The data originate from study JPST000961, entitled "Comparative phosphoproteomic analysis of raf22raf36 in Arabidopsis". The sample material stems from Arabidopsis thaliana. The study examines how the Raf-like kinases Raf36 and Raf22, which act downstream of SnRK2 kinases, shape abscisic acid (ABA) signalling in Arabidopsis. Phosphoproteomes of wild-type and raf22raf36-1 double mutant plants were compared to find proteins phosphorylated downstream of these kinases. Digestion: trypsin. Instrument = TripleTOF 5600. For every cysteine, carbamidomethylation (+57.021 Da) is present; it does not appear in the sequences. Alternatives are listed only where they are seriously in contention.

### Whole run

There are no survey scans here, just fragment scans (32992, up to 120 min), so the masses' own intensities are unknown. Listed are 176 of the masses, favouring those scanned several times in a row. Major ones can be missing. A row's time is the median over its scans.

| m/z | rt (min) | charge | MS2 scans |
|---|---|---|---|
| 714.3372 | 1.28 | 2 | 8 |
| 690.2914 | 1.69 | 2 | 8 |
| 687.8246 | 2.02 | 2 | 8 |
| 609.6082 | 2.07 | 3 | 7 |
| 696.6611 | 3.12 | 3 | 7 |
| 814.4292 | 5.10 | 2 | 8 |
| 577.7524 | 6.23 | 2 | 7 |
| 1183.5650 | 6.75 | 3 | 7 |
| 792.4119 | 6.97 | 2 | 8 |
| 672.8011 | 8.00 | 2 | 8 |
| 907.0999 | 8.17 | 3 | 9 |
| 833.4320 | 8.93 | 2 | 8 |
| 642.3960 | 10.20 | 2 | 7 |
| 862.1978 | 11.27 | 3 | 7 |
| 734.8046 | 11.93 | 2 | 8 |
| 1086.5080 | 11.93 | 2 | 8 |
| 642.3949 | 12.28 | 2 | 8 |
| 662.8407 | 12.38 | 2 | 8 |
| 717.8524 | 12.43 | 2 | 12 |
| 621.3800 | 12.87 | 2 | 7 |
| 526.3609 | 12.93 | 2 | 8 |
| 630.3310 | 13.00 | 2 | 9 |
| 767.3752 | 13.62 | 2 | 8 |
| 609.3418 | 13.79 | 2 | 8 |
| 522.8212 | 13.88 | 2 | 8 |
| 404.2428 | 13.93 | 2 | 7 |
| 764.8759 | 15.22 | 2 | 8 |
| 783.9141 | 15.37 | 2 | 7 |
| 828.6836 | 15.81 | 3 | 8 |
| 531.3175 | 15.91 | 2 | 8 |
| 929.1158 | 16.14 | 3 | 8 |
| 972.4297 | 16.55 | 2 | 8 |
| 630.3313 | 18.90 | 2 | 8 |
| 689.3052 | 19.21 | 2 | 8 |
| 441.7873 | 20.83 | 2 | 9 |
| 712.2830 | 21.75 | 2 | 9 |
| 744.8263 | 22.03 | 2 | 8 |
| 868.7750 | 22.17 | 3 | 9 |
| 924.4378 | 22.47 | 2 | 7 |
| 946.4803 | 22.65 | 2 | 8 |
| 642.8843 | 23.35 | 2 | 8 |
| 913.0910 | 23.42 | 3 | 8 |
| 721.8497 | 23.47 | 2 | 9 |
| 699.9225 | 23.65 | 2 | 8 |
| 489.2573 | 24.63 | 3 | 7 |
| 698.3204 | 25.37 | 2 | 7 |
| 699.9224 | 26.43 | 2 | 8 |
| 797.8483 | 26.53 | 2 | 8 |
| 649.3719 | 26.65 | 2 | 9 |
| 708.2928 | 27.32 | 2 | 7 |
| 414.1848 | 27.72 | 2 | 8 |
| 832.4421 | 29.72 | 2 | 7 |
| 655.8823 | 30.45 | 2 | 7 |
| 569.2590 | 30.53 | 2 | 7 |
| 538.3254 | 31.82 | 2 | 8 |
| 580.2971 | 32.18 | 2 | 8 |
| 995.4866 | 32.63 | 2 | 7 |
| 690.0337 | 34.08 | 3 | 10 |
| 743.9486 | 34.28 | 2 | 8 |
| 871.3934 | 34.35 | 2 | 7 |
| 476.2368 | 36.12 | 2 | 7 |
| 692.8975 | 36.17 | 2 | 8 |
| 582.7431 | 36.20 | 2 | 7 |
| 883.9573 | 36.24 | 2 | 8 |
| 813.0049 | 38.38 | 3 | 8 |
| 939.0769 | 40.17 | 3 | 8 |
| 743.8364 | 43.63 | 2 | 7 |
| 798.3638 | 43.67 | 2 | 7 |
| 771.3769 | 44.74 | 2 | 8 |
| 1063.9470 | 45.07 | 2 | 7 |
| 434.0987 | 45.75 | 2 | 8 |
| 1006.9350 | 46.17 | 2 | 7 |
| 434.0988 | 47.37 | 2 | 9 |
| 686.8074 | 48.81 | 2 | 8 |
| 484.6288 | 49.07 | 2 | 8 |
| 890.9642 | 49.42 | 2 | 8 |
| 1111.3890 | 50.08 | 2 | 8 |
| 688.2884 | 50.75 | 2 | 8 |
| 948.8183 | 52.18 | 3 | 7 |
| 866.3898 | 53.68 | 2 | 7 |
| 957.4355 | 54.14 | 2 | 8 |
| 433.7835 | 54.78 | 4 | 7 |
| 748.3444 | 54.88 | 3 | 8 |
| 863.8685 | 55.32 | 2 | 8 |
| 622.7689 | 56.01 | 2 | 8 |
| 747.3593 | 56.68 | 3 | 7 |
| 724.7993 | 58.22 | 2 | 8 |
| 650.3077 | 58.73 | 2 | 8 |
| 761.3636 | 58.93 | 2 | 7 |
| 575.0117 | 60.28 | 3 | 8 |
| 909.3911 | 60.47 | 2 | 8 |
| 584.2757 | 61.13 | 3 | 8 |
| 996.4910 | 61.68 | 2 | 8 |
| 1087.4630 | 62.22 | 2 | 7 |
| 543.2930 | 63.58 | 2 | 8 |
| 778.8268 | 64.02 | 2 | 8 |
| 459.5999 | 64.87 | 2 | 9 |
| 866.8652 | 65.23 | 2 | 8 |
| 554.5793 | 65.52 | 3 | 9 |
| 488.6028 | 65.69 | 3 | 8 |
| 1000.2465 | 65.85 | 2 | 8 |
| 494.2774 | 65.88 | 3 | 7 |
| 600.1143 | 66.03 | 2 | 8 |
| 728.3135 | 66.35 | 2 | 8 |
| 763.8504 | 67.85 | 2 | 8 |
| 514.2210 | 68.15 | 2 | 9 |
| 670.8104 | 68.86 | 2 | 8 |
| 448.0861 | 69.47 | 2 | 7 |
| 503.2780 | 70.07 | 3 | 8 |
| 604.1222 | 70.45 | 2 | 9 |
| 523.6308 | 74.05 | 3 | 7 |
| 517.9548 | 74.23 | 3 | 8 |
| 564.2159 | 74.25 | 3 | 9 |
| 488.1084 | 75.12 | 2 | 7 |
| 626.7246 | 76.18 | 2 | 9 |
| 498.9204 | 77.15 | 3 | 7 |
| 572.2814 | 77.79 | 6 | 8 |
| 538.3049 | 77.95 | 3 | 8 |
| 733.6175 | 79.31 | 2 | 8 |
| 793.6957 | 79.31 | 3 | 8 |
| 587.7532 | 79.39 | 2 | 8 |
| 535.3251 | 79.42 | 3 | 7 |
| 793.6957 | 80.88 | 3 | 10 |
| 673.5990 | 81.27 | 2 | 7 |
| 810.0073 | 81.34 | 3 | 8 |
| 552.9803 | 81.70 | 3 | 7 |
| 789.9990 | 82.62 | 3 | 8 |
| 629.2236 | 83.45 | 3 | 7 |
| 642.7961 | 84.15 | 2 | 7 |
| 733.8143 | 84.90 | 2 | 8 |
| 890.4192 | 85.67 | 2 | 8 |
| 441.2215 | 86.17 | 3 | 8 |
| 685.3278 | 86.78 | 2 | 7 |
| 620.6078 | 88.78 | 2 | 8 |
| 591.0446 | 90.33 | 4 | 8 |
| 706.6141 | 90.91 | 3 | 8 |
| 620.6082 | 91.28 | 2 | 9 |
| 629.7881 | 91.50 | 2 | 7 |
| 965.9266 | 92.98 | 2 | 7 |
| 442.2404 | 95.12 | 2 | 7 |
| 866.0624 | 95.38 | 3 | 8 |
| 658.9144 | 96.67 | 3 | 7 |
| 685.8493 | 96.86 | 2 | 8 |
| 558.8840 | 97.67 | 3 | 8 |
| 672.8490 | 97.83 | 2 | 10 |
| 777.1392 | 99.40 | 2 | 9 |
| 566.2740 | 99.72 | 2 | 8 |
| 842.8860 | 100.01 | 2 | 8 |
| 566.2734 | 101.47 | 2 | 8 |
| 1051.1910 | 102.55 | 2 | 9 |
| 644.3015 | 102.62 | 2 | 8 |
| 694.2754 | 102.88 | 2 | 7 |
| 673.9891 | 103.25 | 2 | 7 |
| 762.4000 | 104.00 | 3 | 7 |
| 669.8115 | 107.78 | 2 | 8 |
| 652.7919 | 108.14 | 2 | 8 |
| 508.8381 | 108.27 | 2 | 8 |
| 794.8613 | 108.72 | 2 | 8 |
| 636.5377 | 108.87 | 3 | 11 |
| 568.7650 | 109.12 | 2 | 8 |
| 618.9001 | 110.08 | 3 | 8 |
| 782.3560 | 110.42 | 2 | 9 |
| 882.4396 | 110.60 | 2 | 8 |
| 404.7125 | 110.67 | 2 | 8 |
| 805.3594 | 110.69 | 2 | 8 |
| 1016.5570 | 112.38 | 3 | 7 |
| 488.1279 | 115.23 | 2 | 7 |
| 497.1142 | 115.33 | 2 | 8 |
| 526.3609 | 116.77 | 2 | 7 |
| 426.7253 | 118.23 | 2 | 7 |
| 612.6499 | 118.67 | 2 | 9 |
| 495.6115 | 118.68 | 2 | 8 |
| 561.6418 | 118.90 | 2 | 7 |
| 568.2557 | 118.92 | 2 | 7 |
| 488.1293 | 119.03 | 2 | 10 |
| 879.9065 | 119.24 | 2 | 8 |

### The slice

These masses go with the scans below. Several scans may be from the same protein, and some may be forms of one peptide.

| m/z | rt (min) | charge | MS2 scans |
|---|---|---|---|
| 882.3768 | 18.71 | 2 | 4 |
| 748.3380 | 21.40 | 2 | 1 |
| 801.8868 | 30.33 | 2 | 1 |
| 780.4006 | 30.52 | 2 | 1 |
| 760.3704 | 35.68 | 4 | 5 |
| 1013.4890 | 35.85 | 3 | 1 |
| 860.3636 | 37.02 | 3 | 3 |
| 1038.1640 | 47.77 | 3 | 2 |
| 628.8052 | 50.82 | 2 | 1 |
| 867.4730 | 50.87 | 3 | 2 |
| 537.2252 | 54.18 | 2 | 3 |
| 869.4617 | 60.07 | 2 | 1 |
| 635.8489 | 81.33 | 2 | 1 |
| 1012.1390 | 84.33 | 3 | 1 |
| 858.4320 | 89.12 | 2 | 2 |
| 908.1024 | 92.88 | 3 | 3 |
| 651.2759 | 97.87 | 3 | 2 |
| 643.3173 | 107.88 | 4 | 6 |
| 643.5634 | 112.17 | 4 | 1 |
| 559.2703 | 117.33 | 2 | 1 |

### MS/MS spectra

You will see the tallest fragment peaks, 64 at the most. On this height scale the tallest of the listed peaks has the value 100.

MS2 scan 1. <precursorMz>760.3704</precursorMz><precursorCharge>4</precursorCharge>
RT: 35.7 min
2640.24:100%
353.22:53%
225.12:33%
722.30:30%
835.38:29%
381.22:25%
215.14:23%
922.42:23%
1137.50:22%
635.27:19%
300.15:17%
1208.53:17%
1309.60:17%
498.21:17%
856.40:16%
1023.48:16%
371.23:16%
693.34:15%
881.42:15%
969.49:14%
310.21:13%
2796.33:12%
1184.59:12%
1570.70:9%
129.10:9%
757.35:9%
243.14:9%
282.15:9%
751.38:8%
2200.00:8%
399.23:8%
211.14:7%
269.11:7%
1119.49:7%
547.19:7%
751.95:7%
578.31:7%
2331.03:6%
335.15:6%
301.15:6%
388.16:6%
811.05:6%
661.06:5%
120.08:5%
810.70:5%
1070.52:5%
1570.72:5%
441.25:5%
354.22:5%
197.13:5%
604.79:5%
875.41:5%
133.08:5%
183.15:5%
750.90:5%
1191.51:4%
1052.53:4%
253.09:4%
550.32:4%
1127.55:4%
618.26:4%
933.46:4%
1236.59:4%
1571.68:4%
Assigned peaks:
335.15,y2
498.21,y3
635.27,y4
722.30,y5
835.38,y6
922.42,y7
1023.48,y8
1137.50,y9
1208.53,y10
604.79,y10^2
1309.60,y11
757.35,y13^2
1570.70,y14
2200.00,y19
2331.03,y20
810.70,y21^3
2640.24,y23
2796.33,y25
243.14,b2
300.15,b3
399.23,b4
618.26,y4-NH3
1119.49,y9-H2O
1191.51,y10-NH3
225.12,b2-H2O
282.15,b3-H2O
381.22,b4-H2O
1236.59,b11-H2O
215.14,a2
371.23,a4
183.15,internal-PI-CO
197.13,internal-VP
211.14,internal-PI
253.09,internal-HD
269.11,internal-MH
310.21,internal-VPI
388.16,internal-SHY
578.31,internal-PIVMH
693.34,internal-PIVMHD
120.08,immonium F
Candidate: ELGVPIVMHDYLTGGFTANTSLSHYCR
Probability: 0.99

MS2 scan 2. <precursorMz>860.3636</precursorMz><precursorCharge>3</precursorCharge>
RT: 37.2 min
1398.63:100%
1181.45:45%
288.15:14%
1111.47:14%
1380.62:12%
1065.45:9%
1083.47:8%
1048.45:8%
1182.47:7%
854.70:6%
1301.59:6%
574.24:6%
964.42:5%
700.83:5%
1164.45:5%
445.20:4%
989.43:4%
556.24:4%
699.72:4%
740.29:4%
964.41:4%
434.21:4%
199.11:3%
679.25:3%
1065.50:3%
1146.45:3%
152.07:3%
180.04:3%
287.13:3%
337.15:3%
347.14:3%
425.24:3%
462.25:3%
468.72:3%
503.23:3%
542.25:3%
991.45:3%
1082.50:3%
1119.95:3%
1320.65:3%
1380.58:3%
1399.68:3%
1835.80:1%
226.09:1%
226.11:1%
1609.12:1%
Assigned peaks:
288.15,y3
989.43,y9
1301.59,y12
1398.63,y13
445.20,b5
574.24,b6
1181.45,b11
1146.45,b21^2
1380.62,y13-H2O
556.24,b6-H2O
1083.47,b11-H3PO4
854.70,prec-NH3^3
287.13,internal-ASQ
Candidate: SASQAENS(ph)PTQPPSQSNTDHFPTA
Probability: 0.90

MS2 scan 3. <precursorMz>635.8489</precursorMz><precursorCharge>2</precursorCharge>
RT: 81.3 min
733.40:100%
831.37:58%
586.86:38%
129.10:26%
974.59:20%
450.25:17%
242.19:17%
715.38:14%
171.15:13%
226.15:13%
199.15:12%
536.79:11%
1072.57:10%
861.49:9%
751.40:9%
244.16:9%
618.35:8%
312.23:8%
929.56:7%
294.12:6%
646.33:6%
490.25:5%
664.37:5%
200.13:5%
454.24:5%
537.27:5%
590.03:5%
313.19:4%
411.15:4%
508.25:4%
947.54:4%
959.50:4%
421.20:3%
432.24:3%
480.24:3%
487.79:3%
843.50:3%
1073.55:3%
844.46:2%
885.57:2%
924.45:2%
Assigned peaks:
244.16,y2
831.37,y7
480.24,y8^2
1072.57,y9
536.79,y9^2
199.15,b2
312.23,b3
129.10,y1-H2O
226.15,y2-H2O
313.19,y3-H3PO4
450.25,y4-H3PO4
537.27,y5-H3PO4
733.40,y7-H3PO4
861.49,y8-H3PO4
974.59,y9-H3PO4
487.79,y9-H3PO4^2
843.50,b8-NH3
929.56,b9-H3PO4
171.15,a2
586.86,prec-H3PO4^2
242.19,internal-LK
Candidate: VVLKPVSHS(ph)PK
Probability: 0.98

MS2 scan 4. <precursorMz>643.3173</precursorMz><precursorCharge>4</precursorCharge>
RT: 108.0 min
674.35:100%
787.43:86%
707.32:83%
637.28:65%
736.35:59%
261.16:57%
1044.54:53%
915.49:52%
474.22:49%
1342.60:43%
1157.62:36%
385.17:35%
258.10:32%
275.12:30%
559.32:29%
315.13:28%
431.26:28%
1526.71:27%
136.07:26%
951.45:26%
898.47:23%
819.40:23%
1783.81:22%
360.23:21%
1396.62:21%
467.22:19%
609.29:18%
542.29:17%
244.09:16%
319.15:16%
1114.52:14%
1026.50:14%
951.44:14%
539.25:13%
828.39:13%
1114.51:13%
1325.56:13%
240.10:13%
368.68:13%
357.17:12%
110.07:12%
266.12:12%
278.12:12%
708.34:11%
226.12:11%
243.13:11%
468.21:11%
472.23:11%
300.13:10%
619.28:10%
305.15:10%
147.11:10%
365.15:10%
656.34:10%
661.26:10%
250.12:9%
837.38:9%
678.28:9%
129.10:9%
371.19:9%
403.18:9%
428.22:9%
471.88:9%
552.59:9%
Assigned peaks:
147.11,y1
261.16,y2
360.23,y3
431.26,y4
559.32,y5
674.35,y6
787.43,y7
915.49,y8
1044.54,y9
1157.62,y10
275.12,b2
403.18,b3
474.22,b4
637.28,b5
319.15,b5^2
736.35,b6
368.68,b6^2
951.44,b8
1114.51,b9
1342.60,b11
707.32,b12^2
471.88,b12^3
1526.71,b13
828.39,b14^2
552.59,b14^3
1783.81,b15
129.10,y1-H2O
542.29,y5-NH3
656.34,y6-H2O
898.47,y8-NH3
1026.50,y9-H2O
385.17,b3-H2O
619.28,b5-H2O
819.40,b7-H2O
467.22,b8-H2O^2
1325.56,b11-NH3
1396.62,b12-NH3
609.29,a5
243.13,internal-LE
244.09,internal-DQ
278.12,internal-NY
300.13,internal-NNA
315.13,internal-DQA
357.17,internal-QLD
371.19,internal-LEQ
428.22,internal-NALE
110.07,immonium H
136.07,immonium Y
Candidate: HHQAYVTNYNNALEQLDQAVNK
Probability: 0.99

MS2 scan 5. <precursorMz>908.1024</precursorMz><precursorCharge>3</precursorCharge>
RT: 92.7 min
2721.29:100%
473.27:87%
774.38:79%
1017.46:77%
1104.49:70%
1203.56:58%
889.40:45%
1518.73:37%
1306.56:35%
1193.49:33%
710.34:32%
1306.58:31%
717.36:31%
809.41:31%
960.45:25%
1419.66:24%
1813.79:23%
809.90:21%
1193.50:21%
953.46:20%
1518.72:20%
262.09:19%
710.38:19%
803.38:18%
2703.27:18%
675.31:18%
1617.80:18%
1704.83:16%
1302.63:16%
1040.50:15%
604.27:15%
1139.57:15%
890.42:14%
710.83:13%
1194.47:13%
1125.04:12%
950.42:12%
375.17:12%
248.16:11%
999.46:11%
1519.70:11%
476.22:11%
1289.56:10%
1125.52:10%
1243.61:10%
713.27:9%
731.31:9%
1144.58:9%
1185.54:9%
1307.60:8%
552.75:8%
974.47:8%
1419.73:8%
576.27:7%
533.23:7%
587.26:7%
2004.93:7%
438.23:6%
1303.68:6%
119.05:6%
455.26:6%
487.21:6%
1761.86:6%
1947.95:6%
Assigned peaks: no assignments
Candidate: unidentified

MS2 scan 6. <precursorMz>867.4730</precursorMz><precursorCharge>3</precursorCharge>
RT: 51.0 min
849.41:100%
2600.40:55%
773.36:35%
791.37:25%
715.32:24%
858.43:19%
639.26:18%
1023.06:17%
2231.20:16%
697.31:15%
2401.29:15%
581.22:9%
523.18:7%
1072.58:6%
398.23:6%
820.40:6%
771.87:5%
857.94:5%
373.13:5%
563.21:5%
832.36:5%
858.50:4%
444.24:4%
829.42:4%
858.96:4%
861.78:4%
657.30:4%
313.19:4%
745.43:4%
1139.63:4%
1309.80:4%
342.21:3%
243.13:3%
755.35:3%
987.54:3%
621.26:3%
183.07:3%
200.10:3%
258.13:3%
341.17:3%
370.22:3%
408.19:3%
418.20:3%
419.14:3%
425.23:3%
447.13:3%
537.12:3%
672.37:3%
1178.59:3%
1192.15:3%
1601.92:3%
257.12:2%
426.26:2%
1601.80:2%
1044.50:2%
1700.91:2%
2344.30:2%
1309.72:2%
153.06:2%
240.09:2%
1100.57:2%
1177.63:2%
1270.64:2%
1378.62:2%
Assigned peaks:
745.43,y7
1700.91,y15
1023.06,y19^2
1072.58,y20^2
2231.20,y21
2344.30,y22
2401.29,y23
200.10,b2
257.12,b3
1192.15,b23^2
183.07,b2-NH3
2600.40,prec
Candidate: AQGLSVGSSLVEEDKLELATELLAK
Probability: 0.90

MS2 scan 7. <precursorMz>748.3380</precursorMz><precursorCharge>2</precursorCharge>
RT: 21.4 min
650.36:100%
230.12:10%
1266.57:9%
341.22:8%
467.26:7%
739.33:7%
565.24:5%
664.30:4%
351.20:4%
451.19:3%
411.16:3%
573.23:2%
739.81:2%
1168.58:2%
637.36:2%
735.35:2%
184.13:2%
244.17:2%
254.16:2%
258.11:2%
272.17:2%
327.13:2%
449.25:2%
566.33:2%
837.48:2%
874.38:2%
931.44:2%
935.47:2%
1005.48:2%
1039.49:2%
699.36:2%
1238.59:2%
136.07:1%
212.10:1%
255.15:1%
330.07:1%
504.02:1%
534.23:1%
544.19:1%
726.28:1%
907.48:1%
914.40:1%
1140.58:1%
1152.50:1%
Assigned peaks:
244.17,y2
341.22,y3
565.24,y5
664.30,y6
735.35,y7
935.47,y9
1238.59,y12
258.11,b2
931.44,b9
467.26,y5-H3PO4
566.33,y6-H3PO4
637.36,y7-H3PO4
837.48,y9-H3PO4
1140.58,y12-H3PO4
327.13,b3-H2O
544.19,b5-NH3
914.40,b9-NH3
230.12,a2
699.36,prec-H3PO4^2
739.33,prec-H2O^2
739.81,prec-NH3^2
Candidate: QESTDSLAVGS(ph)PPK
Probability: 0.99

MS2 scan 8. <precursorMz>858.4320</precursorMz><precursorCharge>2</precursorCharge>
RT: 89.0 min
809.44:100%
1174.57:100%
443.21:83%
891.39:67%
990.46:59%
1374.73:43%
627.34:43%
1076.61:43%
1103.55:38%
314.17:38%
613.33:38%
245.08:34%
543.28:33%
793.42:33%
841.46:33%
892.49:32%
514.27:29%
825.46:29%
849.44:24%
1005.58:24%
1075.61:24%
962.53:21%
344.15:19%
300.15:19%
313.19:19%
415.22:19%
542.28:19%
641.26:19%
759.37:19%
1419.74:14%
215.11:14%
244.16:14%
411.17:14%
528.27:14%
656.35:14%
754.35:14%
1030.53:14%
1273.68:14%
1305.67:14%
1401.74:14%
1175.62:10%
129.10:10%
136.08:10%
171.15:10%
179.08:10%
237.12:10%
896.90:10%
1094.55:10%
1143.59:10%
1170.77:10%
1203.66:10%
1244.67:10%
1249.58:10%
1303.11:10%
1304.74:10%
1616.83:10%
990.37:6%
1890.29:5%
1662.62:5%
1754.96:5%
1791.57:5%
Assigned peaks:
411.17,y3
641.26,y5
754.35,y6
891.39,y7
990.46,y8
1103.55,y9
1174.57,y10
759.37,y13^2
314.17,b3
443.21,b4
542.28,b5
613.33,b6
825.46,b8
962.53,b9
1075.61,b10
313.19,y3-H3PO4
543.28,y5-H3PO4
656.35,y6-H3PO4
793.42,y7-H3PO4
892.49,y8-H3PO4
1005.58,y9-H3PO4
1076.61,y10-H3PO4
1304.74,y12-H3PO4
1419.74,y13-H3PO4
1374.73,b13-H3PO4
171.15,a2
415.22,a4
809.44,prec-H3PO4^2
849.44,prec-H2O^2
245.08,internal-DE
344.15,internal-VDE
Candidate: VVDEVAIVHLTES(ph)PK
Probability: 0.99

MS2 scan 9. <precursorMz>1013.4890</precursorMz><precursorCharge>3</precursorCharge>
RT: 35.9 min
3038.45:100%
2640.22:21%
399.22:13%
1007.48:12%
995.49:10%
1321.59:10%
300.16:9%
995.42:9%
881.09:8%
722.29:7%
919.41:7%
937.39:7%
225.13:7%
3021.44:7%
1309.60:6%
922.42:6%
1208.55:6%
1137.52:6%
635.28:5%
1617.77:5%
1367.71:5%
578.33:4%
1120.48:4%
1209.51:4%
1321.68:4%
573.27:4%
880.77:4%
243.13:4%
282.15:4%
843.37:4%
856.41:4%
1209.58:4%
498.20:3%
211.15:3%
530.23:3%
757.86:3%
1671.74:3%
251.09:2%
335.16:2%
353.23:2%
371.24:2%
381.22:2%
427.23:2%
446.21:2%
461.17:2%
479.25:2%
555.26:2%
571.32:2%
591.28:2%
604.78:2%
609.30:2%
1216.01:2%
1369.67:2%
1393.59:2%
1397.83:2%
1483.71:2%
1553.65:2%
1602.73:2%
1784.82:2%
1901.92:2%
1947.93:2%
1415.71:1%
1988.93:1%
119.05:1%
Same neutral mass as scan 1, in a different charge state and at about the same time. Recurring here: that scan's b4, y4, y7, y9, y10, y10^2, y11 and y23.
Assigned peaks:
635.28,y4
922.42,y7
1137.52,y9
1208.55,y10
604.78,y10^2
1309.60,y11
1671.74,y15
1784.82,y16
1947.93,y17
2640.22,y23
243.13,b2
300.16,b3
399.22,b4
1367.71,b12
1901.92,b18
1120.48,y9-NH3
225.13,b2-H2O
282.15,b3-H2O
381.22,b4-H2O
1007.48,prec-H2O^3
3038.45,prec
Candidate: ELGVPIVMHDYLTGGFTANTSLSHYCR
Probability: 0.90

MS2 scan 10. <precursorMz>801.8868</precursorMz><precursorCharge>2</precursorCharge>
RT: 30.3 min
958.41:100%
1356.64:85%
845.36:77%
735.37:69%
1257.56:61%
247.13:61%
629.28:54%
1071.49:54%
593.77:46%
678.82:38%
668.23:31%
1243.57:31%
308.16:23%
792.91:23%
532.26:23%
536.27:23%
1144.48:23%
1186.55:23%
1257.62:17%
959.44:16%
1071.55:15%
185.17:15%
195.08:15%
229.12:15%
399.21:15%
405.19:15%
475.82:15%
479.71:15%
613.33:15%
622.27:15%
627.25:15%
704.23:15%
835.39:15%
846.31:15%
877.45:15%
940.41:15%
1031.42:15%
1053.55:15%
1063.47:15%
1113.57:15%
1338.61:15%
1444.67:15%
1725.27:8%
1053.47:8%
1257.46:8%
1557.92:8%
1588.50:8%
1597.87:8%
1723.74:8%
Assigned peaks:
247.13,y2
532.26,y5
195.08,b2
845.36,b8
958.41,b9
479.71,b9^2
1071.49,b10
1186.55,b11
593.77,b11^2
1257.56,b12
629.28,b12^2
1356.64,b13
678.82,b13^2
735.37,b14^2
229.12,y2-H2O
627.25,b6-H2O
940.41,b9-H2O
1338.61,b13-H2O
Candidate: GHYTEGAELIDAVLD
Probability: 0.99

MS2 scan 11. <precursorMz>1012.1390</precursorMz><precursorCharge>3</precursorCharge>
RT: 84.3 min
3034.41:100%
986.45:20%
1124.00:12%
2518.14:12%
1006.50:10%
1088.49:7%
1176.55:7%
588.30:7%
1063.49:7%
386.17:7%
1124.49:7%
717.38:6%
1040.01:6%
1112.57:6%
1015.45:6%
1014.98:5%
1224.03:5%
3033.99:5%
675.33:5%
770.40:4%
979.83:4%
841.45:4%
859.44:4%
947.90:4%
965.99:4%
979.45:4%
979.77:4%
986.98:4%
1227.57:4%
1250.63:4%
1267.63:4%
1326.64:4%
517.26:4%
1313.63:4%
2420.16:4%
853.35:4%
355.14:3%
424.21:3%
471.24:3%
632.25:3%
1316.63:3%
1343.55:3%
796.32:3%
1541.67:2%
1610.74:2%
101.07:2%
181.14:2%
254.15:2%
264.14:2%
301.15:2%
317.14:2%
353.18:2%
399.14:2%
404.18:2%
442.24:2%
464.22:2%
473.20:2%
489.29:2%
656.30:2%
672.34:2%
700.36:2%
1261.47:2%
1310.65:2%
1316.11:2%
Assigned peaks:
717.38,y7
1176.55,y11
1313.63,y12
986.45,y18^2
1014.98,y19^2
1088.49,y20^2
1124.00,y21^2
1224.03,y23^2
2518.14,y24
1316.11,y25^2
317.14,b3
404.18,b4
517.26,b5
588.30,b6
675.33,b7
859.44,b9
1006.50,b10
1063.49,b11
700.36,y7-NH3
1112.57,y11-CH4SO
965.99,y19-H3PO4^2
2420.16,y24-H3PO4
1310.65,y26-H3PO4^2
386.17,b4-H2O
770.40,b8-H2O
841.45,b9-H2O
1326.64,b14-H3PO4
3034.41,prec
101.07,immonium Q
Candidate: TSQSIASLAM(ox)GPPS(ph)PSLHPSM(ox)QPSSSALR
Probability: 0.65
Other candidates: TSQSIASLAM(ox)GPPSPS(ph)LHPSM(ox)QPSSSALR, 0.20

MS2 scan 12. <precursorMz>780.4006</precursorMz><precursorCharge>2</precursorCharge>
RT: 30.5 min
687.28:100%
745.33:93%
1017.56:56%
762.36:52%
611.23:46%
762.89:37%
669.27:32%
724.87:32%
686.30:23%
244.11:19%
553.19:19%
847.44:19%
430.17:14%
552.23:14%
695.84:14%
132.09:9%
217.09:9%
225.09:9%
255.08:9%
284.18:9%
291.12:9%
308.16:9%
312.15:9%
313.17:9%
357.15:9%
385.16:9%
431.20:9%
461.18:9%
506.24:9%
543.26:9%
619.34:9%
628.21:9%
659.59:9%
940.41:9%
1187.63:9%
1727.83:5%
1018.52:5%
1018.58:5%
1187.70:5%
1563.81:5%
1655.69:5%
Assigned peaks:
506.24,y4
847.44,y7
1017.56,y9
1187.63,y11
430.17,b4
543.26,b5
Candidate: GWEGIGLEVITEEK
Probability: 0.90

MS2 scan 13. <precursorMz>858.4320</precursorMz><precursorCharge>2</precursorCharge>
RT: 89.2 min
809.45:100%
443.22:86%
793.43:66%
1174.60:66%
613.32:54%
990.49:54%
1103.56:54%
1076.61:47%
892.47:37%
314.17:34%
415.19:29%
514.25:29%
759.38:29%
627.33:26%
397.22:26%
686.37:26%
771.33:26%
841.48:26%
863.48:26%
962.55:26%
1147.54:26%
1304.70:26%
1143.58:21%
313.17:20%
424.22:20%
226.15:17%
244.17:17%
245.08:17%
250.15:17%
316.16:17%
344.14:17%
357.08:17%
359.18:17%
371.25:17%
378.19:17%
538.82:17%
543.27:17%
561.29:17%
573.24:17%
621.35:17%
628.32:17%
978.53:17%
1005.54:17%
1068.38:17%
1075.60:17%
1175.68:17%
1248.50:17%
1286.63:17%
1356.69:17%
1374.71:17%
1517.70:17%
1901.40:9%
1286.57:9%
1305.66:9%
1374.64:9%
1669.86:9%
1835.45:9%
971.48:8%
The same precursor as scan 8 and at about the same time. The peaks in common include scan 8's b3, b6, b9, b10, y9, y10 and y13^2.
Assigned peaks:
244.17,y2
990.49,y8
1103.56,y9
1174.60,y10
1517.70,y13
759.38,y13^2
314.17,b3
613.32,b6
962.55,b9
1075.60,b10
543.27,y5-H3PO4
793.43,y7-H3PO4
397.22,y7-H3PO4^2
1076.61,y10-H3PO4
1175.68,y11-H3PO4
628.32,y11-H2O^2
1304.70,y12-H3PO4
1374.71,b13-H3PO4
809.45,prec-H3PO4^2
245.08,internal-DE
415.19,internal-DEVA
Candidate: VVDEVAIVHLTES(ph)PK
Probability: 0.85
Other candidates: VVDEVAIVHLT(ph)ESPK, 0.10

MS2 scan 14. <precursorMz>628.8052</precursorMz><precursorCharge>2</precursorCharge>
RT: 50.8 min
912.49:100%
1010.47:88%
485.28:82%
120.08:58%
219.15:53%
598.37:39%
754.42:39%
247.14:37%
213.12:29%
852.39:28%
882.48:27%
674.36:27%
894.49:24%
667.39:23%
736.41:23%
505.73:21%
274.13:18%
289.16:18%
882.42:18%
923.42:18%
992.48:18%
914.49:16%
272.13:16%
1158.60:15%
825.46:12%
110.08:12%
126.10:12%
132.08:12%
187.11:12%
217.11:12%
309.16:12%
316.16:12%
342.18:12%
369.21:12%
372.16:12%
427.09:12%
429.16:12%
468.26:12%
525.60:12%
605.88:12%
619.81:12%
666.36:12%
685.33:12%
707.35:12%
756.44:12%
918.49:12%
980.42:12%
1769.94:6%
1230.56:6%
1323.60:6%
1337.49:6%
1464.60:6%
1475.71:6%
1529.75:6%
Assigned peaks:
289.16,y2
485.28,y4
598.37,y5
852.39,y7
923.42,y8
1010.47,y9
505.73,y9^2
247.14,b2
272.13,y2-NH3
468.26,y4-NH3
667.39,y6-H3PO4
754.42,y7-H3PO4
825.46,y8-H3PO4
912.49,y9-H3PO4
674.36,b7-H3PO4
219.15,a2
619.81,prec-H2O^2
187.11,internal-VS
120.08,immonium F
Candidate: FVSASS(ph)LPVNR
Probability: 0.95
Other candidates: FVSAS(ph)SLPVNR, 0.05

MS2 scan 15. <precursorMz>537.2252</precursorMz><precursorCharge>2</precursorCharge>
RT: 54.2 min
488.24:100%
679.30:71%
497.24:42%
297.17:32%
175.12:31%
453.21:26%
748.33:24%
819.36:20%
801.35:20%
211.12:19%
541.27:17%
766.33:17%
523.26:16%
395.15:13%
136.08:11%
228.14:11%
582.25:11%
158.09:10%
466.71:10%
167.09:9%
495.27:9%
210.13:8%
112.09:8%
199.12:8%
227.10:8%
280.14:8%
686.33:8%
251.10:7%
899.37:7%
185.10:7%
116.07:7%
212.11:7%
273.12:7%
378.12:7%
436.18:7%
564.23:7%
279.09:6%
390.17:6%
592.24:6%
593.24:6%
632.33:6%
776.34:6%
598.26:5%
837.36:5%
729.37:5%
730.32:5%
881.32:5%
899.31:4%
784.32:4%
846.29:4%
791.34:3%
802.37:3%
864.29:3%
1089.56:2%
Assigned peaks:
175.12,y1
453.21,y3
582.25,y4
679.30,y5
846.29,y6
228.14,b2
395.15,b3
158.09,y1-NH3
273.12,y2-NH3
436.18,y3-NH3
564.23,y4-H2O
748.33,y6-H3PO4
210.13,b2-H2O
211.12,b2-NH3
297.17,b3-H3PO4
378.12,b3-NH3
523.26,b5-H3PO4
686.33,b6-H3PO4
801.35,b7-H3PO4
881.32,b7-H2O
488.24,prec-H3PO4^2
390.17,internal-PEY
136.08,immonium Y
Candidate: ARS(ph)PEYDR
Probability: 0.99

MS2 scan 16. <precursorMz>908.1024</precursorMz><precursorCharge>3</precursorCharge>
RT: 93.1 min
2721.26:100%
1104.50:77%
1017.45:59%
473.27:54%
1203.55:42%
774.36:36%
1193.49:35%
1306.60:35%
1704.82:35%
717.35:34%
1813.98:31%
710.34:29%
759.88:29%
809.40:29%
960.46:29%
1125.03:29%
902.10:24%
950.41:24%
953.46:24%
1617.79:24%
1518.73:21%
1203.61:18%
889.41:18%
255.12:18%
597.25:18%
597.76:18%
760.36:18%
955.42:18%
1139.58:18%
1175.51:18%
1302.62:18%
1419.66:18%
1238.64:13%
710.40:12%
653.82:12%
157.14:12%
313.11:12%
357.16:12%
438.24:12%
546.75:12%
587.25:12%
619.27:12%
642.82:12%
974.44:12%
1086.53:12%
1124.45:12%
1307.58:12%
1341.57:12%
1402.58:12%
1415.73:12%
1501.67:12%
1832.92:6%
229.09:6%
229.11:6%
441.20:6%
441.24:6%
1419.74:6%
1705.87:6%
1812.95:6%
Assigned peaks: no assignments
Candidate: no confident match

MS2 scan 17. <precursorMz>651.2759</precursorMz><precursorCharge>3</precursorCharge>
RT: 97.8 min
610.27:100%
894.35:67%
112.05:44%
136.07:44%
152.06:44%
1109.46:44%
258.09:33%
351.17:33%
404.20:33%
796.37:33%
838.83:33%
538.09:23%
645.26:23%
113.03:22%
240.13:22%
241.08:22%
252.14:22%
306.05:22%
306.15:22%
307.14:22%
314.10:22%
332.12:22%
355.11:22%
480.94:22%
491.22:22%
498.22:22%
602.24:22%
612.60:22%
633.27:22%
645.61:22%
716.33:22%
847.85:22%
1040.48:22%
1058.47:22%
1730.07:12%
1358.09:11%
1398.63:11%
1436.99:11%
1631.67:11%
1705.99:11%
Assigned peaks:
404.20,y3
894.35,y7
847.85,y14^2
1058.47,b9
645.61,prec-NH3^3
Candidate: EKEEEQDGLSVHS(ph)PCK
Probability: 0.85
Other candidates: EKEEEQDGLS(ph)VHSPCK, 0.05

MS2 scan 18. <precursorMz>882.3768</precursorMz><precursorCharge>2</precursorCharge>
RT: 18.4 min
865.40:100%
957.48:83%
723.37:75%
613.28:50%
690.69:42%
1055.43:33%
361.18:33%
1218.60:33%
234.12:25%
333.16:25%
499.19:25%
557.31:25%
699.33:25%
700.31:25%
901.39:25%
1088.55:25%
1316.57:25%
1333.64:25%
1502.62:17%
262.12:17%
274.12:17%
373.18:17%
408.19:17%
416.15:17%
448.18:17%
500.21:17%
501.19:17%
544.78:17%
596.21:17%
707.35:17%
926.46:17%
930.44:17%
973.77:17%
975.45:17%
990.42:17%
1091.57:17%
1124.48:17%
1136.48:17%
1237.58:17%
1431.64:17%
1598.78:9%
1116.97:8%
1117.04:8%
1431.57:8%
Assigned peaks:
361.18,y3
557.31,y5
1316.57,y12
1502.62,y14
262.12,b2
333.16,b3
448.18,b4
723.37,y7-H3PO4
957.48,y9-H3PO4
1218.60,y12-H3PO4
1333.64,y13-H3PO4
234.12,a2
Candidate: NFADGGFSFPS(ph)PVADR
Probability: 0.90

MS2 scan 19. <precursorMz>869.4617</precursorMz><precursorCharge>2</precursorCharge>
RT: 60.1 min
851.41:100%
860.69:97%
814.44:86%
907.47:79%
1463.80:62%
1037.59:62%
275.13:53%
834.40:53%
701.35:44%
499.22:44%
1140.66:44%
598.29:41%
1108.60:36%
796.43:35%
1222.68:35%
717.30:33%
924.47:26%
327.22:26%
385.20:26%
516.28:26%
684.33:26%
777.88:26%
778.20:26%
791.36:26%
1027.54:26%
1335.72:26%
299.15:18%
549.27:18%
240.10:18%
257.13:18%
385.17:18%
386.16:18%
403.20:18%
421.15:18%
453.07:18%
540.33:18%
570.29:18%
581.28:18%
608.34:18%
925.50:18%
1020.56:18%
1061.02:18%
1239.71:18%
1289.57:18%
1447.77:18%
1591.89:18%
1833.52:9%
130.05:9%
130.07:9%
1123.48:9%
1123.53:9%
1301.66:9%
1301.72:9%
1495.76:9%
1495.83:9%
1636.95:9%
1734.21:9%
Assigned peaks:
275.13,y2
403.20,y3
516.28,y4
701.35,y6
814.44,y7
1027.54,y9
1239.71,y11
1495.83,y14
499.22,b5
598.29,b6
924.47,b9
1037.59,b10
1108.60,b11
1222.68,b12
1335.72,b13
1463.80,b14
1591.89,b15
130.05,y1-NH3
684.33,y6-NH3
581.28,b6-NH3
907.47,b9-NH3
1020.56,b10-NH3
Candidate: QNANAVLNVIANLQQQ
Probability: 0.98

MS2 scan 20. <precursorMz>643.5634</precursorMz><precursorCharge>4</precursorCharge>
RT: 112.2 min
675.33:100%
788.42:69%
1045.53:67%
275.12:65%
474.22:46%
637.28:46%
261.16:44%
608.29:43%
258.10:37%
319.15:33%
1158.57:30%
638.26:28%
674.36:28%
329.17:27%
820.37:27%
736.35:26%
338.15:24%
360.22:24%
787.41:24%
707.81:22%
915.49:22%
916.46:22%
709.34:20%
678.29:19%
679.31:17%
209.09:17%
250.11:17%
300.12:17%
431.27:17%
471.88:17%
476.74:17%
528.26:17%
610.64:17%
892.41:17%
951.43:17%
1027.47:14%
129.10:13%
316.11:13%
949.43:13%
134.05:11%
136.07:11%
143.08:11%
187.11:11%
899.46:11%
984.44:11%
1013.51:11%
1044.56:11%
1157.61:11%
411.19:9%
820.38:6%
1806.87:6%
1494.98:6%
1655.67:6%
Compared with scan 4, the neutral mass is about 0.98 Da heavier. Recurring here: scan 4's b5, b5^2, b6, b8, b12^3, y2, y3 and y4. Shifted by that mass: scan 4's y6 to 675.33, y7 to 788.42, y8 to 916.46, y9 to 1045.53.
Assigned peaks:
261.16,y2
360.22,y3
431.27,y4
675.33,y6
788.42,y7
916.46,y8
1045.53,y9
275.12,b2
474.22,b4
637.28,b5
319.15,b5^2
736.35,b6
951.43,b8
471.88,b12^3
892.41,b15^2
899.46,y8-NH3
820.37,b7-NH3
Candidate: HHQAYVTNYNNALEQLDQ(deam)AVNK
Probability: 0.95

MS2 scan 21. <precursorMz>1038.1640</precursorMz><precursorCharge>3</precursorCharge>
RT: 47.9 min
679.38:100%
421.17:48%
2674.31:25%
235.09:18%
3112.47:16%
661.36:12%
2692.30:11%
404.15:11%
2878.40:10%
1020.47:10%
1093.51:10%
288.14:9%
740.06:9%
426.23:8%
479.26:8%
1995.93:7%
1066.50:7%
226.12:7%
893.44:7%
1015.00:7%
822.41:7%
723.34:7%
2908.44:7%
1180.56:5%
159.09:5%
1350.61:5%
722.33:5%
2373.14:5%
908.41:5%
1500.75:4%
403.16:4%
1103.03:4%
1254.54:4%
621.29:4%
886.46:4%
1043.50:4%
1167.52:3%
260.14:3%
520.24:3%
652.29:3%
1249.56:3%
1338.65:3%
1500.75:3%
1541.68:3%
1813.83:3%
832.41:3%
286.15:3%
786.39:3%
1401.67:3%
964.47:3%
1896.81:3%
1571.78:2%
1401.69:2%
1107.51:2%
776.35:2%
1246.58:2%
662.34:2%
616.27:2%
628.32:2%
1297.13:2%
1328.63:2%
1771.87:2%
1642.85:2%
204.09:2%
Assigned peaks:
235.09,y2
421.17,y3
520.24,y4
621.29,y5
722.33,y6
908.41,y7
1066.50,y9
1167.52,y10
1254.54,y11
1541.68,y14
426.23,b4
679.38,b7
1401.69,b15
1500.75,b16
1571.78,b17
1642.85,b18
1771.87,b19
2692.30,b28
2878.40,b29
403.16,y3-H2O
661.36,b7-H2O
2373.14,b25-H2O
2674.31,b28-H2O
3112.47,prec
226.12,internal-PQ
260.14,internal-TW-CO
286.15,internal-VW
288.14,internal-TW
479.26,internal-PQPGV
159.09,immonium W
Candidate: VTPQPGVPPEEAGAAVAAESSTGTWTTVWTD
Probability: 0.99

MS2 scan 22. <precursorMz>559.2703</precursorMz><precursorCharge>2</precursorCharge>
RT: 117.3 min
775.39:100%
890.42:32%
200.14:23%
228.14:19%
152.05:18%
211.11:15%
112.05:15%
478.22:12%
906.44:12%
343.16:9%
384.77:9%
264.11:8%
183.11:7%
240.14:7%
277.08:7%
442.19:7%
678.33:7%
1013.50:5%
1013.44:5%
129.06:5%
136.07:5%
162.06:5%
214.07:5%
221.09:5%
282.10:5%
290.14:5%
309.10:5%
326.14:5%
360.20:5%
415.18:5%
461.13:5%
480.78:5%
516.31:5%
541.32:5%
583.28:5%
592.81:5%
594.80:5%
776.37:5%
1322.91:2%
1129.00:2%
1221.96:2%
Assigned peaks:
478.22,y4
678.33,y6
775.39,y7
890.42,y8
228.14,b2
211.11,b2-NH3
326.14,b3-NH3
200.14,a2
Candidate: NLDPSISDEK
Probability: 0.90

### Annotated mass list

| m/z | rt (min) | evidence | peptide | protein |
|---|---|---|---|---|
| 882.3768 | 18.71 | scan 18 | NFADGGFSFPS(ph)PVADR | Ser-Thr protein kinase-like protein (Q9LSH3) |
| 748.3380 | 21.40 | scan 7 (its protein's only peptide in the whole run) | QESTDSLAVGS(ph)PPK | Uncharacterized protein (A0A384L969) (rests on one peptide) |
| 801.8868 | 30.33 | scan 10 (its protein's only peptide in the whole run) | GHYTEGAELIDAVLD | TUBB6 (or a close relative) (rests on one peptide) |
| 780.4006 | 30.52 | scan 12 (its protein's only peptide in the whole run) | GWEGIGLEVITEEK | GSTU5 (rests on one peptide) |
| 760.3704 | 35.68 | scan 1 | ELGVPIVMHDYLTGGFTANTSLSHYCR | rbcL |
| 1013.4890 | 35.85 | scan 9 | ELGVPIVMHDYLTGGFTANTSLSHYCR | rbcL |
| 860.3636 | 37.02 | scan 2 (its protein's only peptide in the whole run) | SASQAENS(ph)PTQPPSQSNTDHFPTA | RING/FYVE/PHD zinc finger superfamily protein (Q9C6P8) (rests on one peptide) |
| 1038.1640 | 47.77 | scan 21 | VTPQPGVPPEEAGAAVAAESSTGTWTTVWTD | rbcL |
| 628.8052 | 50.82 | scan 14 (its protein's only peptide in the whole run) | FVSASS(ph)LPVNR (site uncertain) | ISTL3 (rests on one peptide) |
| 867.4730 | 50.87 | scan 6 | AQGLSVGSSLVEEDKLELATELLAK | PGK1 |
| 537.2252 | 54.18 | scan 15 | ARS(ph)PEYDR | RS31 |
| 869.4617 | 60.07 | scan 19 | QNANAVLNVIANLQQQ | AED3 |
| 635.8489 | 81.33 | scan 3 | VVLKPVSHS(ph)PK | CLMP1 |
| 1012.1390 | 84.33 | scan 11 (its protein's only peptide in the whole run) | TSQSIASLAM(ox)GPPS(ph)PSLHPSM(ox)QPSSSALR (site uncertain) | EML3 (rests on one peptide) |
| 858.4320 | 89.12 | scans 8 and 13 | VVDEVAIVHLTES(ph)PK | RRM domain-containing protein (A0A5S9YBN2) |
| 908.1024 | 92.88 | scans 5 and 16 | unknown | - |
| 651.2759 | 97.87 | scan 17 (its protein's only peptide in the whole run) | EKEEEQDGLSVHS(ph)PCK (site uncertain) | SNS1 (A0A178W650) (rests on one peptide) |
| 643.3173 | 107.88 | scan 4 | HHQAYVTNYNNALEQLDQAVNK | MSD1 |
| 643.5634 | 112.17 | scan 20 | HHQAYVTNYNNALEQLDQ(deam)AVNK | MSD1 |
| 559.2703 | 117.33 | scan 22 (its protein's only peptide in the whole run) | NLDPSISDEK | PAB2 (rests on one peptide) |

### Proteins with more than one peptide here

- Scans 1, 9 and 21: 2 peptides of Ribulose bisphosphate carboxylase large chain (rbcL, O03042). These scans cover residues 42-72 and 259-285 of its 479 residues.